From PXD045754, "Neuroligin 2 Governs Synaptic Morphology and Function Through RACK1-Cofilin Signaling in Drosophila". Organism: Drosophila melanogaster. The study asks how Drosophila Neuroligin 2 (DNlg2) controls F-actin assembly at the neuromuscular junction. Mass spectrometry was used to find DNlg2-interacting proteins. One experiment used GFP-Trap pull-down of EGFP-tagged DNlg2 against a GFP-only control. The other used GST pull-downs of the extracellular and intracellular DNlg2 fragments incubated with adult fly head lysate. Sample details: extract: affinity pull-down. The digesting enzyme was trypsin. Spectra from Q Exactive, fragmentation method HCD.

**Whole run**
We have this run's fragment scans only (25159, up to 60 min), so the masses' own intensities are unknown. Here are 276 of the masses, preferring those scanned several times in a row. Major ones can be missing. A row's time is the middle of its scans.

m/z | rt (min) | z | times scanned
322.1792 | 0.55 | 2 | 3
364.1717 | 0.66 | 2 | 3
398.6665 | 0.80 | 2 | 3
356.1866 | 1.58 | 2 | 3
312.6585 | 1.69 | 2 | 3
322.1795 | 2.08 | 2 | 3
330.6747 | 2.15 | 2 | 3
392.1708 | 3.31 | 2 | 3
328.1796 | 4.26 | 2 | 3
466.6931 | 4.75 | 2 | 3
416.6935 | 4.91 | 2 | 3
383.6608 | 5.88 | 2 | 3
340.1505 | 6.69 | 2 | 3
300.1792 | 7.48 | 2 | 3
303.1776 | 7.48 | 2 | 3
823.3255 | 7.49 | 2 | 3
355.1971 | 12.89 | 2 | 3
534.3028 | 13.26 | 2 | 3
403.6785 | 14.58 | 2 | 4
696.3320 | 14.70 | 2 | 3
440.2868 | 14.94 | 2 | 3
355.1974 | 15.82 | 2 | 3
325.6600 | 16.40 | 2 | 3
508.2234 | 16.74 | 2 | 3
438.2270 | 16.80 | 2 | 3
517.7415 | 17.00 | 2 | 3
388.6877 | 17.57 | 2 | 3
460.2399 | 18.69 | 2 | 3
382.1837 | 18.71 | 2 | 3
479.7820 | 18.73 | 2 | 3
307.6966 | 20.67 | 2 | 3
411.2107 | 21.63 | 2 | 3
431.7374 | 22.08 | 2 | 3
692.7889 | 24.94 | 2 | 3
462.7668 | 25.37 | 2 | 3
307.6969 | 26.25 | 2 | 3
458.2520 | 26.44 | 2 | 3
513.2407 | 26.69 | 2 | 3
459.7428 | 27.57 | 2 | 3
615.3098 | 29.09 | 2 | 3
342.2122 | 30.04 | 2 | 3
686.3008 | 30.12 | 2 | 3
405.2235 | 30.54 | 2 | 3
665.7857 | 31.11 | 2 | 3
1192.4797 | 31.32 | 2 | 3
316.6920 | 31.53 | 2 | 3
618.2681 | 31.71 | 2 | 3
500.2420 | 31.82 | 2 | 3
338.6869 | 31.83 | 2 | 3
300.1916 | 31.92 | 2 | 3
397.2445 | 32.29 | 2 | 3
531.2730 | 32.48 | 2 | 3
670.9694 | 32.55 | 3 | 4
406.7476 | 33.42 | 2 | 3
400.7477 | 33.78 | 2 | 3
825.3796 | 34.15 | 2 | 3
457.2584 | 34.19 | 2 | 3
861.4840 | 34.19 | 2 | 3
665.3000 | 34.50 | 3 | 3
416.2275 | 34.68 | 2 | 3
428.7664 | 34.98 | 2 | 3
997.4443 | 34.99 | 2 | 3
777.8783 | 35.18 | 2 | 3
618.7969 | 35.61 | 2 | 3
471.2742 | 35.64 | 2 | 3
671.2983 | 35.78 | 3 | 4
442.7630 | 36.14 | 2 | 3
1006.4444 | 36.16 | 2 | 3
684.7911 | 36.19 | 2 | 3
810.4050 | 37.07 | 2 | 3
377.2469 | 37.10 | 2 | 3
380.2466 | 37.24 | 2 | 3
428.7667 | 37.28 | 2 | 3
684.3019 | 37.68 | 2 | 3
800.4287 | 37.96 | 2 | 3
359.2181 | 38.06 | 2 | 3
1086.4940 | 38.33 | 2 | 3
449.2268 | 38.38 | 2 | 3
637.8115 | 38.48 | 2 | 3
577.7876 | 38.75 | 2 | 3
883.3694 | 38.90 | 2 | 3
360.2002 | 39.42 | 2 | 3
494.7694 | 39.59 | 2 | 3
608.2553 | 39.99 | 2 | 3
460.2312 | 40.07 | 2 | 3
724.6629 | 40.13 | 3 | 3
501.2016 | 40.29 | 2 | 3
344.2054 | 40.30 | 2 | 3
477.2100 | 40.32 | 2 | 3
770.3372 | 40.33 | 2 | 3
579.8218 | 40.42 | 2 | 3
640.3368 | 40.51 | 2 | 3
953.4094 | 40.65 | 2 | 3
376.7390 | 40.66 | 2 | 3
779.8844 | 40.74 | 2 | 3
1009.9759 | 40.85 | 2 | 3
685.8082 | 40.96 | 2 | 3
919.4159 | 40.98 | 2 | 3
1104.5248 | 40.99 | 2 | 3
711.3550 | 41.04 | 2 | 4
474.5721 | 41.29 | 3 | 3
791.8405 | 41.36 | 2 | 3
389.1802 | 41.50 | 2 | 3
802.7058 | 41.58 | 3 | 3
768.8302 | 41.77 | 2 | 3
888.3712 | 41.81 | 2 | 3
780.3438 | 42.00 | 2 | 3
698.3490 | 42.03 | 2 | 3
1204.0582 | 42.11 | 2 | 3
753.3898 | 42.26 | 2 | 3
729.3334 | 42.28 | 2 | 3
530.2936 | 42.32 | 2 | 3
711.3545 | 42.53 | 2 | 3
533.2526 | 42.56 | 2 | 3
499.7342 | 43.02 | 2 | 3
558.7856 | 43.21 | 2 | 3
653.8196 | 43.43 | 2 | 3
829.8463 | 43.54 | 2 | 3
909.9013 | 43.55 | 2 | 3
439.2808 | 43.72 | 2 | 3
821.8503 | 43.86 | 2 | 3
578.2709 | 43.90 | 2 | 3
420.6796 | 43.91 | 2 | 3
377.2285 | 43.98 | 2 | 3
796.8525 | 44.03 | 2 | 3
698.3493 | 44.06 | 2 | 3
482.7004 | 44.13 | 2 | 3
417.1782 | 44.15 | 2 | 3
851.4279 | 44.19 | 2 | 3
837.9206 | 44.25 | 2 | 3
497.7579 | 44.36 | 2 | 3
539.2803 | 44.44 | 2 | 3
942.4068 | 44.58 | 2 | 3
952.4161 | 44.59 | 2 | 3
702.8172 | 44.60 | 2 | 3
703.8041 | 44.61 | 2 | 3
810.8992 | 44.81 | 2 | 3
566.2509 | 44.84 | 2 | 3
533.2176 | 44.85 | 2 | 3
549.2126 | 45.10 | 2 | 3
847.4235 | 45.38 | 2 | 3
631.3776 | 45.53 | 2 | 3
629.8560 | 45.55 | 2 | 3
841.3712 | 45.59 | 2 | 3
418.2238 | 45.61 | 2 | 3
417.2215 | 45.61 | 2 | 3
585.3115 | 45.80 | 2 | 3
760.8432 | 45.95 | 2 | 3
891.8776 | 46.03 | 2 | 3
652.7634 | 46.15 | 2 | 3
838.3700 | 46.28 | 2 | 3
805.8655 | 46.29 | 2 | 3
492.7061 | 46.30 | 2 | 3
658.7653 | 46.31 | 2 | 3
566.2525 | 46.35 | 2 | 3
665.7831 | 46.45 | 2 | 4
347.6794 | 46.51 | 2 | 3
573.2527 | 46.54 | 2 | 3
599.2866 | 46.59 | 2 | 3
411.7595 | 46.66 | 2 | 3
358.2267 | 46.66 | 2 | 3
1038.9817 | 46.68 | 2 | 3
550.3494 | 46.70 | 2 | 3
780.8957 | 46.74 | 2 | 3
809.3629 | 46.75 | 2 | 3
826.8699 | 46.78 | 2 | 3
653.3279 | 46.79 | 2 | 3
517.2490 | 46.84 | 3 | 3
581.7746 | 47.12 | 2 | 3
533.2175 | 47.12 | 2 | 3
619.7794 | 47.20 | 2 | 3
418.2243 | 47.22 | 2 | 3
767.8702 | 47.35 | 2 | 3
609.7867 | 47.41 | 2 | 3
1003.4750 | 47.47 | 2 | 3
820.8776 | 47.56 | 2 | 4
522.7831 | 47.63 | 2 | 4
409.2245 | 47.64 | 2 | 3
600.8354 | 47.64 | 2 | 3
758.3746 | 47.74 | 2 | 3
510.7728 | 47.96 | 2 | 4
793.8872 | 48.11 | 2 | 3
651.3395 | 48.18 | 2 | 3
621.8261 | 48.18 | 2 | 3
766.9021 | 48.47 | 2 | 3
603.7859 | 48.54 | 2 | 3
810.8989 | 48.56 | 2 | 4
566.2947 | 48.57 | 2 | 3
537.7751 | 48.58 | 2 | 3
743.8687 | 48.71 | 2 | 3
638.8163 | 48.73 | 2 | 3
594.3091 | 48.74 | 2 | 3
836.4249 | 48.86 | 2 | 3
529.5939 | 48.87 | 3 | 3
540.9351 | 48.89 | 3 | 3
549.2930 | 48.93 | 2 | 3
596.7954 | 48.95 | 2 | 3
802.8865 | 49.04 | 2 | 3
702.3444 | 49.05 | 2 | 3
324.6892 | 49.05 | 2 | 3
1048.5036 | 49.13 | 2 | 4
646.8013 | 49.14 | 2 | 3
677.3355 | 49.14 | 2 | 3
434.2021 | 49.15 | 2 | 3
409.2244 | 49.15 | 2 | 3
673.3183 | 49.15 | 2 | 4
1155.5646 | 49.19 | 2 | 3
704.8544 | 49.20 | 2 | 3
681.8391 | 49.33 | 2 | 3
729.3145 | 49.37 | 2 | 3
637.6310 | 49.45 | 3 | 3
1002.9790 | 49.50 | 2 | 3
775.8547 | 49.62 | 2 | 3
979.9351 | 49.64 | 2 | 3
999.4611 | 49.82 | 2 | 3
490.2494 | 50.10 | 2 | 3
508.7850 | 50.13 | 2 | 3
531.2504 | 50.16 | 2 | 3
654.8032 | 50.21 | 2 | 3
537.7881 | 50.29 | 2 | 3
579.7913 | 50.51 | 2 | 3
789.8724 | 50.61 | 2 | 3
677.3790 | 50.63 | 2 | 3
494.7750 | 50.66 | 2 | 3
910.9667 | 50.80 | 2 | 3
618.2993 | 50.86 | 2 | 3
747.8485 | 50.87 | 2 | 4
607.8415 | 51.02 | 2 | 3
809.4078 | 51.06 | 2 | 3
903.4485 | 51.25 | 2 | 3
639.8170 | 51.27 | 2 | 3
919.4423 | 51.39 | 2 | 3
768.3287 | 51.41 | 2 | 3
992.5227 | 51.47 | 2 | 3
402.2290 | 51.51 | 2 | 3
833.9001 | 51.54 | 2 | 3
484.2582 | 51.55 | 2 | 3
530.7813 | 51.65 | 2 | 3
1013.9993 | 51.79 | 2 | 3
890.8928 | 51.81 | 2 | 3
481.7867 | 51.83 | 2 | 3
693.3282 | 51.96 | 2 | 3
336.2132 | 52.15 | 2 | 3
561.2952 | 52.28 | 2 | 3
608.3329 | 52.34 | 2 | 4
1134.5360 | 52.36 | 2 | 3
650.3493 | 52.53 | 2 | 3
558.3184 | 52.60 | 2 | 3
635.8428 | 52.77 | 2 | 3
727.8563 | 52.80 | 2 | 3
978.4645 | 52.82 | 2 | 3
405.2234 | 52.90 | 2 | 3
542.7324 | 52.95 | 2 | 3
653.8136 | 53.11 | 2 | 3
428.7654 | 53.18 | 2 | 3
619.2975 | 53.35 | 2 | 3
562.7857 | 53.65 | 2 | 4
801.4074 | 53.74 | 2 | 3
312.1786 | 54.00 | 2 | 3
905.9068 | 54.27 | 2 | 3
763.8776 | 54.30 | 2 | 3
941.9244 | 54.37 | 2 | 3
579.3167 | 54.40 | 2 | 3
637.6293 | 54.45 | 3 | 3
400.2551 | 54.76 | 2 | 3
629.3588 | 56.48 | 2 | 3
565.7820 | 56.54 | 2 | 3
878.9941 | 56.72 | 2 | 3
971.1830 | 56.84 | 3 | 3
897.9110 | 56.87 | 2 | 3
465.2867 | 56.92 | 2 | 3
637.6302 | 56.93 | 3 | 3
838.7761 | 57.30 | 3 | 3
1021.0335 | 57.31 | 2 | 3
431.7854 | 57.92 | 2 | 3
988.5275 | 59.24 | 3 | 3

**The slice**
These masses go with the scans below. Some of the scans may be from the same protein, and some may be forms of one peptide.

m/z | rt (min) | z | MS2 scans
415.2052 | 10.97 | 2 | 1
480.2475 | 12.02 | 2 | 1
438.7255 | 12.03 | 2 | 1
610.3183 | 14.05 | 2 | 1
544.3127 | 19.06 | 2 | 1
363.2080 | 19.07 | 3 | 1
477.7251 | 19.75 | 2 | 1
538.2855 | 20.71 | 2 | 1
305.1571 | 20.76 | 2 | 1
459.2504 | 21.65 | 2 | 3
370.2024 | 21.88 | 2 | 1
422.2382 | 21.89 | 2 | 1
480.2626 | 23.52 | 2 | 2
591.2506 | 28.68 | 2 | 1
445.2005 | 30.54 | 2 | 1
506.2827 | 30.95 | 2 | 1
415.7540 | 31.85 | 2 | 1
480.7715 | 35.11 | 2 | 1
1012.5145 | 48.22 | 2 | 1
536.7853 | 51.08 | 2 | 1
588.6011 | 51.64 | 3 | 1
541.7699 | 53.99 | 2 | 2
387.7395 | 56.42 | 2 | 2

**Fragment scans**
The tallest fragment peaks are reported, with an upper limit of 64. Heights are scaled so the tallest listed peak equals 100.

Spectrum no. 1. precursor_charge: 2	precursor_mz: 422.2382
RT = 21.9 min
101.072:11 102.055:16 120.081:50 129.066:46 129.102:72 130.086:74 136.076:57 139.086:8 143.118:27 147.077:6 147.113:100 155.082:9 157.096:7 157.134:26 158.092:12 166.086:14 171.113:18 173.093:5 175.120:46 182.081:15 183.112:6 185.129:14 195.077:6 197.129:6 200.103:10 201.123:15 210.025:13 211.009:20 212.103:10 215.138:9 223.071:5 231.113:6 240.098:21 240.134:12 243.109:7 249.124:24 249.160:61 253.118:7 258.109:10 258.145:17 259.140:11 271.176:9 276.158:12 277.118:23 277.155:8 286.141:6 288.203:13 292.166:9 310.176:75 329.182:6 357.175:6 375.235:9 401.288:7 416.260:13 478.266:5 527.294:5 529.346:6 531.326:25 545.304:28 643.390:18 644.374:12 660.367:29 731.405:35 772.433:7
Leading candidate: AGAVEQLR
Est. probability: 0.99
Alternatives: none in contention
Interpreted peaks: 175.120 (y1); 288.203 (y2); 416.260 (y3); 545.304 (y4); 644.374 (y5); 772.433 (y7); 129.066 (b2); 200.103 (b3); 158.092 (y1-NH3); 271.176 (y2-NH3); 527.294 (y4-H2O); 101.072 (a2); 102.055 (imm. E)

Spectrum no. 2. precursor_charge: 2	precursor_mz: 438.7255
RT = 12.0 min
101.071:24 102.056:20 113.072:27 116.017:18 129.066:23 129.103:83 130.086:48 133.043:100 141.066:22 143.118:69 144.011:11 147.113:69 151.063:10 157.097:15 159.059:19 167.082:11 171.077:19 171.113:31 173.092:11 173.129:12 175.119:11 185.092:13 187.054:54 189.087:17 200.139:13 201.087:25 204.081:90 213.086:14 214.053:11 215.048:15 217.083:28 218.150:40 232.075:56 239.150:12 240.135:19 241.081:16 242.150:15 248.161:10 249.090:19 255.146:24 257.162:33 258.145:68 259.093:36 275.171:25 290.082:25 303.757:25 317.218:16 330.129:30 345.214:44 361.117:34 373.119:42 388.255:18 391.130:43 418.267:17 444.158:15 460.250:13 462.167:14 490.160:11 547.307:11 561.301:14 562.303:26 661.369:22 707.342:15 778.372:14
Leading candidate: TDVTTSPR
Est. probability: 0.90
Alternatives: none in contention
Interpreted peaks: 175.119 (y1); 460.250 (y4); 561.301 (y5); 217.083 (b2); 255.146 (y2-NH3); 189.087 (a2)

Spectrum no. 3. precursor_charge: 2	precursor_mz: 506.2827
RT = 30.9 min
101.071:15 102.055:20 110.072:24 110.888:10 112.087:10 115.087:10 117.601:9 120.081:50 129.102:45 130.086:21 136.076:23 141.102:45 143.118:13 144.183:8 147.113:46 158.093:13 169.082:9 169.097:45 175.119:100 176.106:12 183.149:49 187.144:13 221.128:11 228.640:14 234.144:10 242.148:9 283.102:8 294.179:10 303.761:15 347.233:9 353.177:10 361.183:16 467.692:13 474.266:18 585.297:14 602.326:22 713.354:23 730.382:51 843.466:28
Leading candidate: APIQQLADR
Est. probability: 0.99
Alternatives: none in contention
Interpreted peaks: 175.119 (y1); 361.183 (y3); 474.266 (y4); 602.326 (y5); 730.382 (y6); 843.466 (y7); 169.097 (b2); 158.093 (y1-NH3); 585.297 (y5-NH3); 713.354 (y6-NH3); 141.102 (a2); 242.148 (int(IQ)); 101.071 (imm. Q); 112.087 (imm. R-NH3)

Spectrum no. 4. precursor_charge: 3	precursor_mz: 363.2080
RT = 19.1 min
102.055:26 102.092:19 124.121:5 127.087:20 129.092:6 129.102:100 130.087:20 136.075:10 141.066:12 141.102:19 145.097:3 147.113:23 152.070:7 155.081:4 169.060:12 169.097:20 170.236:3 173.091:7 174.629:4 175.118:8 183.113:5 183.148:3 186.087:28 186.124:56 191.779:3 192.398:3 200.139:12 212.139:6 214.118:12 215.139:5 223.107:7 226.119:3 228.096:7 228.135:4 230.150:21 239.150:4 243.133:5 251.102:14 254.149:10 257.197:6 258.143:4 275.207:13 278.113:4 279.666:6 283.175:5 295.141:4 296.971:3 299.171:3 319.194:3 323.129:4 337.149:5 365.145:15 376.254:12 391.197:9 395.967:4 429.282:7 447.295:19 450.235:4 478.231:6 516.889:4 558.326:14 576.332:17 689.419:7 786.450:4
Leading candidate: NVANLEATKK
Est. probability: 0.99
Alternatives: none in contention
Interpreted peaks: 147.113 (y1); 275.207 (y2); 376.254 (y3); 447.295 (y4); 576.332 (y5); 689.419 (y6); 214.118 (b2); 129.102 (y1-H2O); 130.087 (y1-NH3); 257.197 (y2-H2O); 429.282 (y4-H2O); 558.326 (y5-H2O); 279.666 (y5-H2O²⁺); 186.124 (a2); 299.171 (int(ANL)); 102.055 (imm. E)

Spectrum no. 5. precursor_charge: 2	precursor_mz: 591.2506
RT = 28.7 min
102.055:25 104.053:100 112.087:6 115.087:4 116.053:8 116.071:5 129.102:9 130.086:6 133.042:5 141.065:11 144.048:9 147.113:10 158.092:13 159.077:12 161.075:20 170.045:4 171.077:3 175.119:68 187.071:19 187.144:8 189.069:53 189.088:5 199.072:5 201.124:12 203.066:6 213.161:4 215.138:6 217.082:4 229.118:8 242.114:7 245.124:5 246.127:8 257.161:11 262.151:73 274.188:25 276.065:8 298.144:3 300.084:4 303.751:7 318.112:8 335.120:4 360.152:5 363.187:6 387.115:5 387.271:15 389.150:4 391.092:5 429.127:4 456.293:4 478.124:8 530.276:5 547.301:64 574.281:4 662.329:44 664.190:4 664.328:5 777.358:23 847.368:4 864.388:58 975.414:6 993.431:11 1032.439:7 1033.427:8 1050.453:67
Leading candidate: MGESDDC(cam)IVR
Est. probability: 0.99
Alternatives: none in contention
Interpreted peaks: 175.119 (y1); 274.188 (y2); 387.271 (y3); 547.301 (y4); 662.329 (y5); 777.358 (y6); 864.388 (y7); 993.431 (y8); 1050.453 (y9); 189.069 (b2); 318.112 (b3); 158.092 (y1-NH3); 257.161 (y2-NH3); 530.276 (y4-NH3); 847.368 (y7-NH3); 975.414 (y8-H2O); 1032.439 (y9-H2O); 1033.427 (y9-NH3); 161.075 (a2); 159.077 (int(GE-CO)); 187.071 (int(GE)); 189.088 (int(ES-CO)); 199.072 (int(ES-H2O)); 203.066 (int(SD)); 213.161 (int(IV)); 217.082 (int(ES)); 276.065 (int(DC(cam))); 389.150 (int(DC(cam)I)); 391.092 (int(DDC(cam))); 478.124 (int(SDDC(cam))); 102.055 (imm. E); 104.053 (imm. M); 112.087 (imm. R-NH3); 133.042 (imm. C(cam))

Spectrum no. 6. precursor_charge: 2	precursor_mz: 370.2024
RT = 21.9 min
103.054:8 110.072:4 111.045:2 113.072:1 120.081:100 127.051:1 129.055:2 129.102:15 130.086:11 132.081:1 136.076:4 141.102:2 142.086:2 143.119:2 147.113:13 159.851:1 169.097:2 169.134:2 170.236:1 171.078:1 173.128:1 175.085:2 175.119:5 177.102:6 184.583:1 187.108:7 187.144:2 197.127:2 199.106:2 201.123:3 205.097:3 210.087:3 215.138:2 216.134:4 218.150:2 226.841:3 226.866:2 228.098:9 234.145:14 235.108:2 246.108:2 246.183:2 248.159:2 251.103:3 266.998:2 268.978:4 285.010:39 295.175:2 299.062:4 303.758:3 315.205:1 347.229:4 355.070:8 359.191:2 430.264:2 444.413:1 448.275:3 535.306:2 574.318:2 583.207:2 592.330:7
Leading candidate: FGSTLSK
Est. probability: 0.99
Alternatives: none in contention
Interpreted peaks: 147.113 (y1); 234.145 (y2); 347.229 (y3); 448.275 (y4); 535.306 (y5); 592.330 (y6); 205.097 (b2); 129.102 (y1-H2O); 130.086 (y1-NH3); 216.134 (y2-H2O); 430.264 (y4-H2O); 574.318 (y6-H2O); 177.102 (a2); 173.128 (int(LS-CO)); 187.144 (int(TL-CO)); 197.127 (int(TL-H2O)); 201.123 (int(LS)); 215.138 (int(TL)); 228.098 (int(GST-H2O)); 246.108 (int(GST)); 359.191 (int(GSTL)); 120.081 (imm. F)

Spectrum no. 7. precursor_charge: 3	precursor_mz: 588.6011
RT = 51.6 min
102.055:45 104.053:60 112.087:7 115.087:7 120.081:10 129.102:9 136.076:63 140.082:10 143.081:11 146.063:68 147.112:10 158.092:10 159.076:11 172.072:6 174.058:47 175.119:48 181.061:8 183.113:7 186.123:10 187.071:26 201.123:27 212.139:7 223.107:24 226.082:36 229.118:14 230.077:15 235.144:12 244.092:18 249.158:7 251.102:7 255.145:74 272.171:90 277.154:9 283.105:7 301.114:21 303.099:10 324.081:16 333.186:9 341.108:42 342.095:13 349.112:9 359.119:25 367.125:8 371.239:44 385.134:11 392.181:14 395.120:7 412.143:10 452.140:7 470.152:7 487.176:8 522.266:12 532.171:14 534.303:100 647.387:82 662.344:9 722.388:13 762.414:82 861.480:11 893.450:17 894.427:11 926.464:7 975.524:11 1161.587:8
Leading candidate: (ac)-MENDAGENVDLYVPR
Est. probability: 0.99
Alternatives: none in contention
Interpreted peaks: 175.119 (y1); 272.171 (y2); 371.239 (y3); 186.123 (y3²⁺); 534.303 (y4); 647.387 (y5); 762.414 (y6); 861.480 (y7); 975.524 (y8); 1161.587 (y10); 174.058 (b1); 303.099 (b2); 532.171 (b4); 158.092 (y1-NH3); 255.145 (y2-NH3); 146.063 (a1); 159.076 (int(DA-CO)); 187.071 (int(DA)); 201.123 (int(DL-CO)); 226.082 (int(EN-H2O)); 229.118 (int(DL)); 230.077 (int(ND)); 244.092 (int(EN)); 249.158 (int(LY-CO)); 277.154 (int(LY)); 301.114 (int(NDA)); 341.108 (int(END-H2O)); 359.119 (int(END)); 392.181 (int(DLY)); 102.055 (imm. E); 104.053 (imm. M); 112.087 (imm. R-NH3); 136.076 (imm. Y)

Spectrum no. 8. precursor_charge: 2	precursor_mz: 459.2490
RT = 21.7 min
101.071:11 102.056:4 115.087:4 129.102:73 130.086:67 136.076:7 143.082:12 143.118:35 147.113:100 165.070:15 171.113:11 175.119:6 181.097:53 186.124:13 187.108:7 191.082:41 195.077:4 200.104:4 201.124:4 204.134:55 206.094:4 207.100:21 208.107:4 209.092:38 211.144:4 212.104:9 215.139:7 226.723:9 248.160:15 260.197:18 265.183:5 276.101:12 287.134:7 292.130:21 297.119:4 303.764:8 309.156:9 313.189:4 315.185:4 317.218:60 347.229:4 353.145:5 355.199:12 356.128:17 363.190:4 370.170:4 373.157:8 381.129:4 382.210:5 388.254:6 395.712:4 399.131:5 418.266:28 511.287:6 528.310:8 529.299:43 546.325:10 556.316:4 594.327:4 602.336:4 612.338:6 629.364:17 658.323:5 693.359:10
Leading candidate: not identified

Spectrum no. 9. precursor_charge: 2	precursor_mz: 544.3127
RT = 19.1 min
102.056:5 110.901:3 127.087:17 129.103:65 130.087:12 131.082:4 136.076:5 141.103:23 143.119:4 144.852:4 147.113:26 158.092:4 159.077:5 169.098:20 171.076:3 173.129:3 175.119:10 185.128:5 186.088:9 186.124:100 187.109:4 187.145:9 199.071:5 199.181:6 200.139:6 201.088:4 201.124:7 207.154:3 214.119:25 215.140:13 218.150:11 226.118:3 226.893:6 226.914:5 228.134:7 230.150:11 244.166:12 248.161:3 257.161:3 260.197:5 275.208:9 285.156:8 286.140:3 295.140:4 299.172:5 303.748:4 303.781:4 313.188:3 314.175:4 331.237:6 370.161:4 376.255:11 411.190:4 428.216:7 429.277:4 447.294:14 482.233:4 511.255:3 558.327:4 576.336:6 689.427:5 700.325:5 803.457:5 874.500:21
Same neutral mass as scan 4, at another charge and at about the same time. The peaks in common include that scan's b2, y1, y2, y3, y4 and y5.
Leading candidate: NVANLEATKK
Est. probability: 0.90
Alternatives: none in contention
Interpreted peaks: 147.113 (y1); 275.208 (y2); 376.255 (y3); 447.294 (y4); 576.336 (y5); 803.457 (y7); 874.500 (y8); 214.119 (b2); 285.156 (b3); 129.103 (y1-H2O); 130.087 (y1-NH3); 558.327 (y5-H2O); 186.124 (a2); 257.161 (a3); 158.092 (int(AN-CO)); 186.088 (int(AN)); 200.139 (int(NL-CO)); 201.088 (int(EA)); 228.134 (int(NL)); 230.150 (int(TK)); 299.172 (int(ANL)); 428.216 (int(ANLE)); 102.056 (imm. E)

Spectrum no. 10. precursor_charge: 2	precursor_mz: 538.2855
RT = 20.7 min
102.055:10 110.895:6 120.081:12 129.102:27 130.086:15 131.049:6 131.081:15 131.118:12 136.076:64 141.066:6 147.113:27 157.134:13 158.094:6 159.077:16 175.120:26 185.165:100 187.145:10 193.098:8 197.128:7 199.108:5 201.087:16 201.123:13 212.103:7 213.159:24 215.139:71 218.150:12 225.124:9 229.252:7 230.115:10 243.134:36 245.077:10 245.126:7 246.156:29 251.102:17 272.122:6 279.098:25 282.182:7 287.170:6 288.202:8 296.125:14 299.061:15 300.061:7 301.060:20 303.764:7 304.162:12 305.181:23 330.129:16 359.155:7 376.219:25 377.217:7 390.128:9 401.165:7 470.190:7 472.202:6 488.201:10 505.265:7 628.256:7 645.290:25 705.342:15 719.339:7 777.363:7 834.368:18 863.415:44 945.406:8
Leading candidate: VLSAAEEASAK
Est. probability: 0.99
Alternatives: none in contention
Interpreted peaks: 147.113 (y1); 218.150 (y2); 305.181 (y3); 376.219 (y4); 505.265 (y5); 705.342 (y7); 863.415 (y9); 213.159 (b2); 129.102 (y1-H2O); 130.086 (y1-NH3); 201.123 (y2-NH3); 287.170 (y3-H2O); 282.182 (b3-H2O); 185.165 (a2); 212.103 (int(SAA-H2O)); 230.115 (int(SAA)); 272.122 (int(AAE)); 330.129 (int(AEE)); 359.155 (int(SAAE)); 401.165 (int(AAEE)); 102.055 (imm. E)

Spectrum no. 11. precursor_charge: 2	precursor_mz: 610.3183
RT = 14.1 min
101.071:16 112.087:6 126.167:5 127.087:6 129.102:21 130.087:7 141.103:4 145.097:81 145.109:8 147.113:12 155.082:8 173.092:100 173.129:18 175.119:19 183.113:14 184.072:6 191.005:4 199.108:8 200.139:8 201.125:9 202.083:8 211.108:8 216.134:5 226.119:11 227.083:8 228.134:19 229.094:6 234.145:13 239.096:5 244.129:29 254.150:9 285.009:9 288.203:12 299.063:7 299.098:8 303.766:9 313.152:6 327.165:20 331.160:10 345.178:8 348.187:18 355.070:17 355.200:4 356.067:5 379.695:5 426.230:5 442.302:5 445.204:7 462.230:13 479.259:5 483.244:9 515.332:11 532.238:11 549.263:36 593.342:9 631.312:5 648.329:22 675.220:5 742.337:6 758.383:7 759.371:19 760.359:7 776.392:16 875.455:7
Leading candidate: TAATVQVSNNSK
Est. probability: 0.99
Alternatives: none in contention
Interpreted peaks: 147.113 (y1); 234.145 (y2); 348.187 (y3); 462.230 (y4); 549.263 (y5); 648.329 (y6); 776.392 (y7); 875.455 (y8); 173.092 (b2); 244.129 (b3); 345.178 (b4); 129.102 (y1-H2O); 130.087 (y1-NH3); 331.160 (y3-NH3); 445.204 (y4-NH3); 532.238 (y5-NH3); 758.383 (y7-H2O); 759.371 (y7-NH3); 379.695 (y7-H2O²⁺); 155.082 (b2-H2O); 226.119 (b3-H2O); 327.165 (b4-H2O); 426.230 (b5-H2O); 145.097 (a2); 216.134 (a3); 173.129 (int(TV-CO)); 183.113 (int(TV-H2O)); 184.072 (int(SN-H2O)); 200.139 (int(VQ-CO)); 201.125 (int(TV)); 202.083 (int(SN)); 228.134 (int(VQ)); 229.094 (int(NN)); 101.071 (imm. Q)

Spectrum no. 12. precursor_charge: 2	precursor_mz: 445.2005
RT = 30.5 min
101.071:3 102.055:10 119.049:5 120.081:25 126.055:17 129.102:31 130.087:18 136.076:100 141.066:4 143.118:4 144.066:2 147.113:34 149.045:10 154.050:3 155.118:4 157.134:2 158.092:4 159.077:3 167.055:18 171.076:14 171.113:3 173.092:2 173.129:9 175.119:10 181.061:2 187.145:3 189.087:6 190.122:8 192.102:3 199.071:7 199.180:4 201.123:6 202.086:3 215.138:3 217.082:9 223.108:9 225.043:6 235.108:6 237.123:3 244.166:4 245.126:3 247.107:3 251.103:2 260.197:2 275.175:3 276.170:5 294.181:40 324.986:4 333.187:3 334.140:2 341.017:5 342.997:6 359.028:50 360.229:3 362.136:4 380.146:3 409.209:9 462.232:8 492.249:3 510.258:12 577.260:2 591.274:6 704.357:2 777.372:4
Leading candidate: ESYTDFK
Est. probability: 0.98
Alternatives: none in contention
Interpreted peaks: 147.113 (y1); 294.181 (y2); 409.209 (y3); 510.258 (y4); 217.082 (b2); 380.146 (b3); 129.102 (y1-H2O); 130.087 (y1-NH3); 276.170 (y2-H2O); 492.249 (y4-H2O); 199.071 (b2-H2O); 362.136 (b3-H2O); 102.055 (a1); 189.087 (a2); 223.108 (int(SY-CO)); 251.103 (int(SY)); 120.081 (imm. F); 136.076 (imm. Y)
Probable second peptide in the scan: ADLEETGR (2+), giving 175.119 (y1); 333.187 (y3); 462.232 (y4); 591.274 (y5); 704.357 (y6)

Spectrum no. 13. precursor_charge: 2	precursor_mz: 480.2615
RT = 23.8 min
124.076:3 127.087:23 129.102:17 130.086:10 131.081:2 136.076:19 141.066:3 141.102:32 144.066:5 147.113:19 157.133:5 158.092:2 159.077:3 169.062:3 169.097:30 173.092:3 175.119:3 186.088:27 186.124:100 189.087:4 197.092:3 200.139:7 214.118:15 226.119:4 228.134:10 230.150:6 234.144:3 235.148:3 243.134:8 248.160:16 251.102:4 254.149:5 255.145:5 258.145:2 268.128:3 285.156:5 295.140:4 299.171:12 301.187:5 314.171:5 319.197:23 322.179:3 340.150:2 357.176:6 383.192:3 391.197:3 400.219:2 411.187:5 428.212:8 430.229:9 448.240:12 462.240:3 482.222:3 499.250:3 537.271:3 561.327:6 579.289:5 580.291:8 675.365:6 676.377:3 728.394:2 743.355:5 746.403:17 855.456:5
Relative to scan 4, this peptide measures about 128.09 Da lighter. The peaks in common include that scan's b2 and y1. Shifted by that mass: scan 4's y3 to 248.160 (y2 here), y4 to 319.197 (y3 here), y5 to 448.240 (y4 here), y6 to 561.327 (y5 here).
Leading candidate: NVANLEATK
Est. probability: 0.99
Alternatives: none in contention
Interpreted peaks: 147.113 (y1); 248.160 (y2); 319.197 (y3); 448.240 (y4); 561.327 (y5); 675.365 (y6); 746.403 (y7); 214.118 (b2); 285.156 (b3); 129.102 (y1-H2O); 130.086 (y1-NH3); 230.150 (y2-H2O); 301.187 (y3-H2O); 430.229 (y4-H2O); 728.394 (y7-H2O); 197.092 (b2-NH3); 268.128 (b3-NH3); 186.124 (a2); 158.092 (int(AN-CO)); 173.092 (int(AT)); 186.088 (int(AN)); 200.139 (int(NL-CO)); 228.134 (int(NL)); 243.134 (int(LE)); 299.171 (int(ANL)); 314.171 (int(LEA)); 357.176 (int(NLE)); 428.212 (int(ANLE))

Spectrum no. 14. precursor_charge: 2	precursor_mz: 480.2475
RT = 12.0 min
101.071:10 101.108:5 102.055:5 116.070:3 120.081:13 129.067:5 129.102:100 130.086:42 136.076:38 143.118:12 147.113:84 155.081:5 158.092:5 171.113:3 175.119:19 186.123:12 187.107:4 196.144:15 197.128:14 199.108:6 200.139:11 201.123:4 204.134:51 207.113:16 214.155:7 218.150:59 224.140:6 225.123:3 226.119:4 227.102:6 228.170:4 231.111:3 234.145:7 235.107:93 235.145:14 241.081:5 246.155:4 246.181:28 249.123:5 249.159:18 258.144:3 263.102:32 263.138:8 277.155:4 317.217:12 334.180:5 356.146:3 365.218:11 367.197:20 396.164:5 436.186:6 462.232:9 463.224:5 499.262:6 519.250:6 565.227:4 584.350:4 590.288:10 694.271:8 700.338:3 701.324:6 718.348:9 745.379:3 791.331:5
Leading candidate: QLQATNER
Est. probability: 0.90
Alternatives: none in contention
Interpreted peaks: 175.119 (y1); 519.250 (y4); 590.288 (y5); 718.348 (y6); 158.092 (y1-NH3); 700.338 (y6-H2O); 701.324 (y6-NH3); 224.140 (b2-H2O); 225.123 (b2-NH3); 101.071 (a1); 214.155 (a2); 102.055 (imm. E)

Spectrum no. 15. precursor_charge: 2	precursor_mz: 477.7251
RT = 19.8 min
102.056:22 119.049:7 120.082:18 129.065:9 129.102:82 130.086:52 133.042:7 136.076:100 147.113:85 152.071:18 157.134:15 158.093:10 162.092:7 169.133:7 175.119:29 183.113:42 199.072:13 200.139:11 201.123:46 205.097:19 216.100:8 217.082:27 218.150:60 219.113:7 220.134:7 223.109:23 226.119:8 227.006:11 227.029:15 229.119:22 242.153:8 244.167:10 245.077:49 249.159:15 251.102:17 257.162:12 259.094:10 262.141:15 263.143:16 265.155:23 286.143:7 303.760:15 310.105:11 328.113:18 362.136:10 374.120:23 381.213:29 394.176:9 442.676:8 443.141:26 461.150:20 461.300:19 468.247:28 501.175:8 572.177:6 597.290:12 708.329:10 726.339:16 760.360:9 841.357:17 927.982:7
Leading candidate: LDEESYAK
Est. probability: 0.99
Alternatives: none in contention
Interpreted peaks: 147.113 (y1); 218.150 (y2); 381.213 (y3); 468.247 (y4); 597.290 (y5); 726.339 (y6); 841.357 (y7); 229.119 (b2); 129.102 (y1-H2O); 130.086 (y1-NH3); 200.139 (y2-H2O); 708.329 (y6-H2O); 201.123 (a2); 374.120 (int(DEE)); 461.150 (int(DEES)); 102.056 (imm. E); 136.076 (imm. Y)

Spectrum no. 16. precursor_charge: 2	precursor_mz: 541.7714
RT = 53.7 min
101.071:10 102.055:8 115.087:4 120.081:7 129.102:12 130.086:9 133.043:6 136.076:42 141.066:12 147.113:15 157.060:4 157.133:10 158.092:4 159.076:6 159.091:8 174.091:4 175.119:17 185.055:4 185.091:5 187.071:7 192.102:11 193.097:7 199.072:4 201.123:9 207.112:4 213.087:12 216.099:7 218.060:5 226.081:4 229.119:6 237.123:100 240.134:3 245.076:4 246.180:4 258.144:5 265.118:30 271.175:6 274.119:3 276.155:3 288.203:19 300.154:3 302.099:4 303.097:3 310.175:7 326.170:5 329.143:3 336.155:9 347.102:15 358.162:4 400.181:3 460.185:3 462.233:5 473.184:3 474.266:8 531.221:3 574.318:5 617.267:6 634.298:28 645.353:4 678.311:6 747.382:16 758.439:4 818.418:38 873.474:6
Leading candidate: TYAIC(cam)GEIR
Est. probability: 0.90
Alternatives: none in contention
Interpreted peaks: 175.119 (y1); 288.203 (y2); 474.266 (y4); 634.298 (y5); 747.382 (y6); 818.418 (y7); 265.118 (b2); 336.155 (b3); 158.092 (y1-NH3); 271.175 (y2-NH3); 617.267 (y5-NH3); 237.123 (a2); 159.076 (int(GE-CO)); 187.071 (int(GE)); 218.060 (int(C(cam)G)); 300.154 (int(GEI)); 347.102 (int(C(cam)GE)); 460.185 (int(IC(cam)GE)); 102.055 (imm. E); 133.043 (imm. C(cam)); 136.076 (imm. Y)

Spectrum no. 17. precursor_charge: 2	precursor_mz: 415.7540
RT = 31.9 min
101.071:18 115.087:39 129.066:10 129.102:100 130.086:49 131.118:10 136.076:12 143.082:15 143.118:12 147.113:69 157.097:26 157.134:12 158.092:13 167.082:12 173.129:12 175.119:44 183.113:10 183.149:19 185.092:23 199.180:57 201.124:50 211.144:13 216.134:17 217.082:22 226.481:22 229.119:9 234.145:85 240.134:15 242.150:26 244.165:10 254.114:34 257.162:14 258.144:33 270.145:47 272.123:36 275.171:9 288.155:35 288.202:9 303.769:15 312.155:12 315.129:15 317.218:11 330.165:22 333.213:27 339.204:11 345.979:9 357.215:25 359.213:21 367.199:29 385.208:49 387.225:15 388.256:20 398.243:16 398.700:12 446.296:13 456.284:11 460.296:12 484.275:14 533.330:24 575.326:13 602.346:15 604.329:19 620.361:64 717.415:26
Leading candidate: LPSSLVSK
Est. probability: 0.99
Alternatives: none in contention
Interpreted peaks: 147.113 (y1); 234.145 (y2); 333.213 (y3); 446.296 (y4); 533.330 (y5); 620.361 (y6); 717.415 (y7); 359.213 (y7²⁺); 211.144 (b2); 385.208 (b4); 129.102 (y1-H2O); 130.086 (y1-NH3); 216.134 (y2-H2O); 602.346 (y6-H2O); 367.199 (b4-H2O); 183.149 (a2); 357.215 (a4); 254.114 (int(PSS-H2O)); 270.145 (int(SSL-H2O)); 272.123 (int(PSS)); 288.155 (int(SSL)); 387.225 (int(SSLV)); 484.275 (int(PSSLV))

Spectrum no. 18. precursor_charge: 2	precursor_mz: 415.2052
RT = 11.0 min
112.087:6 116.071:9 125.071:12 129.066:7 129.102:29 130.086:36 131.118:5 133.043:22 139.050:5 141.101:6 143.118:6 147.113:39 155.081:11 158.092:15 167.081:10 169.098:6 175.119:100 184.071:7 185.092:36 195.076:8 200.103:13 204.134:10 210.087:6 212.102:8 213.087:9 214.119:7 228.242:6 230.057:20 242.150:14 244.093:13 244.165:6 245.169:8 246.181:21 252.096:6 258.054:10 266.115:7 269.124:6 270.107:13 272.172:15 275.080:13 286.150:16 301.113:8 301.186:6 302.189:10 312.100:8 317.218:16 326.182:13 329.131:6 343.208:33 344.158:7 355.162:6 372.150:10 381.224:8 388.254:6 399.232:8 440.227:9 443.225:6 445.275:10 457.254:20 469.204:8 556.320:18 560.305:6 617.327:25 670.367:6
Leading candidate: DPGDGAAVK
Est. probability: 0.99
Alternatives: none in contention
Interpreted peaks: 147.113 (y1); 246.181 (y2); 317.218 (y3); 388.254 (y4); 445.275 (y5); 560.305 (y6); 617.327 (y7); 213.087 (b2); 270.107 (b3); 129.102 (y1-H2O); 130.086 (y1-NH3); 195.076 (b2-H2O); 252.096 (b3-H2O); 185.092 (a2); 200.103 (int(GAA)); 242.150 (int(AAV)); 244.093 (int(DGA)); 301.113 (int(GDGA)); 469.204 (int(PGDGAA))
Probable second peptide in the scan: C(cam)NVNPAR (2+), giving 175.119 (y1); 275.080 (b2); 343.208 (y3); 457.254 (y4); 556.320 (y5); 670.367 (y6)

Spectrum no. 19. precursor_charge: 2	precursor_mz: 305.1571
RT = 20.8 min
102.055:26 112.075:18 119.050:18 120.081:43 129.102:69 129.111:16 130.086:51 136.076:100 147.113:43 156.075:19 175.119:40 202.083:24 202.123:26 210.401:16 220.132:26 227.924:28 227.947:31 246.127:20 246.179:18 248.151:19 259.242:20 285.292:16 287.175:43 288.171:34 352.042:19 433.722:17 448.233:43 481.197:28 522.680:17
Leading candidate: no peptide assigned

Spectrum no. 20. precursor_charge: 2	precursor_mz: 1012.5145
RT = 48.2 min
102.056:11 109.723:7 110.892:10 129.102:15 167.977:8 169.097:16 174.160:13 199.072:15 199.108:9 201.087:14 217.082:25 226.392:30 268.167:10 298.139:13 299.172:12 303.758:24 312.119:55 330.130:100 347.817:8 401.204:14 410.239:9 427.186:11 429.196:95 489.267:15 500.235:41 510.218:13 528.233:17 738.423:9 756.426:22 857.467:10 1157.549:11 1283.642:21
Leading candidate: (ac)-ASEVAQIPAEETPAVAAAEK
Est. probability: 0.90
Alternatives: none in contention
Interpreted peaks: 489.267 (y5); 756.426 (y8); 857.467 (y9); 1283.642 (y13); 201.087 (b2); 330.130 (b3); 429.196 (b4); 500.235 (b5); 129.102 (y1-H2O); 401.204 (y4-NH3); 738.423 (y8-H2O); 312.119 (b3-H2O); 169.097 (int(PA)); 199.072 (int(SE-H2O)); 199.108 (int(TP)); 217.082 (int(SE)); 268.167 (int(PAV)); 298.139 (int(PAE)); 299.172 (int(VAQ)); 410.239 (int(AQIP)); 528.233 (int(PAEET)); 102.056 (imm. E)

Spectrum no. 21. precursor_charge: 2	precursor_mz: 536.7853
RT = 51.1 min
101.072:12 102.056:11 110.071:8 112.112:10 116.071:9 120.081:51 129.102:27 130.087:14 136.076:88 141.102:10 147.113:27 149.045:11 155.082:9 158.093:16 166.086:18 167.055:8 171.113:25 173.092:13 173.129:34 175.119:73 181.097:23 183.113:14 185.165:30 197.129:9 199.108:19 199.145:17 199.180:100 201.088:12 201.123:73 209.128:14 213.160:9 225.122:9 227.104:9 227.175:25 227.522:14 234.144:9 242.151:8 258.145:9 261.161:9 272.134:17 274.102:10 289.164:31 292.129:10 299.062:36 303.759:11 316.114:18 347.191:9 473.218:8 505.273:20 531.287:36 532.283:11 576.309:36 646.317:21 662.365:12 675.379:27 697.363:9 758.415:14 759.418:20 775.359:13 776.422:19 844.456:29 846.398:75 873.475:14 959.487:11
Leading candidate: IIAEDIENR
Est. probability: 0.99
Alternatives: none in contention
Interpreted peaks: 175.119 (y1); 289.164 (y2); 531.287 (y4); 646.317 (y5); 775.359 (y6); 846.398 (y7); 959.487 (y8); 227.175 (b2); 158.093 (y1-NH3); 272.134 (y2-NH3); 199.180 (a2); 316.114 (int(AED)); 102.056 (imm. E)

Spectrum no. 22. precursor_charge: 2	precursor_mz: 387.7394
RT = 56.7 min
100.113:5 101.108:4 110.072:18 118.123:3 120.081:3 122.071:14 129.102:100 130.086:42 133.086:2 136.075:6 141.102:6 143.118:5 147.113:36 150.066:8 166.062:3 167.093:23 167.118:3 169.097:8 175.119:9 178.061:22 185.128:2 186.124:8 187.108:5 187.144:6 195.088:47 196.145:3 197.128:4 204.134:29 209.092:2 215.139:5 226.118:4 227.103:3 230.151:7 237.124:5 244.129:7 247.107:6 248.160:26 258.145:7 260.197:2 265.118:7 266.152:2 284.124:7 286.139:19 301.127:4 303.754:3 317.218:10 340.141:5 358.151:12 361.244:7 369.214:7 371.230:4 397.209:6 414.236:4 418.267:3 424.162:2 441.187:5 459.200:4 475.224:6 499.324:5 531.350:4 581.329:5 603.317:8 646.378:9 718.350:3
Leading candidate: KDGIITK
Est. probability: 0.99
Alternatives: none in contention
Interpreted peaks: 147.113 (y1); 248.160 (y2); 361.244 (y3); 531.350 (y5); 646.378 (y6); 244.129 (b2); 414.236 (b4); 129.102 (y1-H2O); 130.086 (y1-NH3); 230.151 (y2-H2O); 226.118 (b2-H2O); 227.103 (b2-NH3); 284.124 (b3-NH3); 397.209 (b4-NH3); 101.108 (a1); 286.139 (int(DGI))
Probable second peptide in the scan: GHYTIGK (2+), giving 195.088 (b2); 204.134 (y2); 317.218 (y3); 358.151 (b3); 418.267 (y4); 459.200 (b4); 581.329 (y5)

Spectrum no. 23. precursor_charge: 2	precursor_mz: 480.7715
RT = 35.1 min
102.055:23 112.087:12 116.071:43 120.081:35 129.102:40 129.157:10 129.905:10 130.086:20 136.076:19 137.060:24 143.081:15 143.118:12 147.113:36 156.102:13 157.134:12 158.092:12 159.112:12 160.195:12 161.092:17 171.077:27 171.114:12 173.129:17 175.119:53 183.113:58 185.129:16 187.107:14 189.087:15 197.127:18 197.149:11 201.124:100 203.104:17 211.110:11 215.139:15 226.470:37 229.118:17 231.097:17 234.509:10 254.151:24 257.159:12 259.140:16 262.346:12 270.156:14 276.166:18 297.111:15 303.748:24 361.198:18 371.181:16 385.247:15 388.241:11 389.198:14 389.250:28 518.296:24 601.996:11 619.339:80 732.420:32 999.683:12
Leading candidate: EVITEITR
Est. probability: 0.99
Alternatives: none in contention
Interpreted peaks: 175.119 (y1); 276.166 (y2); 389.250 (y3); 518.296 (y4); 619.339 (y5); 732.420 (y6); 229.118 (b2); 158.092 (y1-NH3); 259.140 (y2-NH3); 211.110 (b2-H2O); 102.055 (a1); 201.124 (a2); 112.087 (imm. R-NH3)

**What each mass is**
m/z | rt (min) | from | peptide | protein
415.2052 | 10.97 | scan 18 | DPGDGAAVK | Grp170
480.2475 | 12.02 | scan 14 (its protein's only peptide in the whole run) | QLQATNER | Mys45A (rests on one peptide)
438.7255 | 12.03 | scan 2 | TDVTTSPR | Grp170
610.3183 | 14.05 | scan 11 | TAATVQVSNNSK | Arr2
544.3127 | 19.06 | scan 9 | NVANLEATKK | RH05486p (Q5BII6)
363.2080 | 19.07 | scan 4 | NVANLEATKK | RH05486p (Q5BII6)
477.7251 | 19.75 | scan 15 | LDEESYAK | Grp170
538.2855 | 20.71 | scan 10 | VLSAAEEASAK | SrpRalpha
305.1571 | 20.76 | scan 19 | unlabelled | -
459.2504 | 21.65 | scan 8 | unlabelled | -
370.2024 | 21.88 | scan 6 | FGSTLSK | Grp170
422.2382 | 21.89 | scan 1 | AGAVEQLR | SrpRalpha
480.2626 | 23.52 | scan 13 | NVANLEATK | RH05486p (Q5BII6)
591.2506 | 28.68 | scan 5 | MGESDDC(cam)IVR | RpS21
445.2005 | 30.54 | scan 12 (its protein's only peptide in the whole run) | ESYTDFK | E2 ubiquitin-conjugating enzyme (Q8SYG3) (rests on one peptide)
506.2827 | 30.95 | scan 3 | APIQQLADR | P-type Cu(+) transporter (Q6IDF6)
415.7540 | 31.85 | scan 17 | LPSSLVSK | Arr2
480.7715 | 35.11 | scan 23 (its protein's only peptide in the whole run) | EVITEITR | Pdcd4 (rests on one peptide)
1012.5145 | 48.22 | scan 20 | (ac)-ASEVAQIPAEETPAVAAAEK | fax
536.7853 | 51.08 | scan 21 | IIAEDIENR | lectin-28C
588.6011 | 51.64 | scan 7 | (ac)-MENDAGENVDLYVPR | RpS21
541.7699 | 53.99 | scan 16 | TYAIC(cam)GEIR | RpS21
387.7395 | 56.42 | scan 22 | KDGIITK | RpS21

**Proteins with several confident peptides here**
- Scans 1 and 10: 2 peptides of Signal recognition particle receptor subunit alpha homolog (SrpRalpha, Q9U5L1). These scans cover residues 113-123 and 436-443 of its 614 residues.
- Scans 2, 6, 15 and 18: 4 peptides of Hypoxia up-regulated protein 1 (Grp170, O46067). These scans cover residues 283-290, 437-445, 562-568 and 692-699 of its 923 residues.
- Scans 4, 9 and 13: 2 peptides of RH05486p (CG3699, Q5BII6). These scans cover residues 42-51 of its 255 residues.
- Scans 5, 7, 16 and 22: 4 peptides of Small ribosomal subunit protein eS21 (RpS21, O76927). These scans cover residues 1-15, 52-60, 62-71 and 75-81 of its 83 residues.
- Scans 11 and 17: 2 peptides of Phosrestin-1 (Arr2, P19107). These scans cover residues 180-187 and 213-224 of its 401 residues.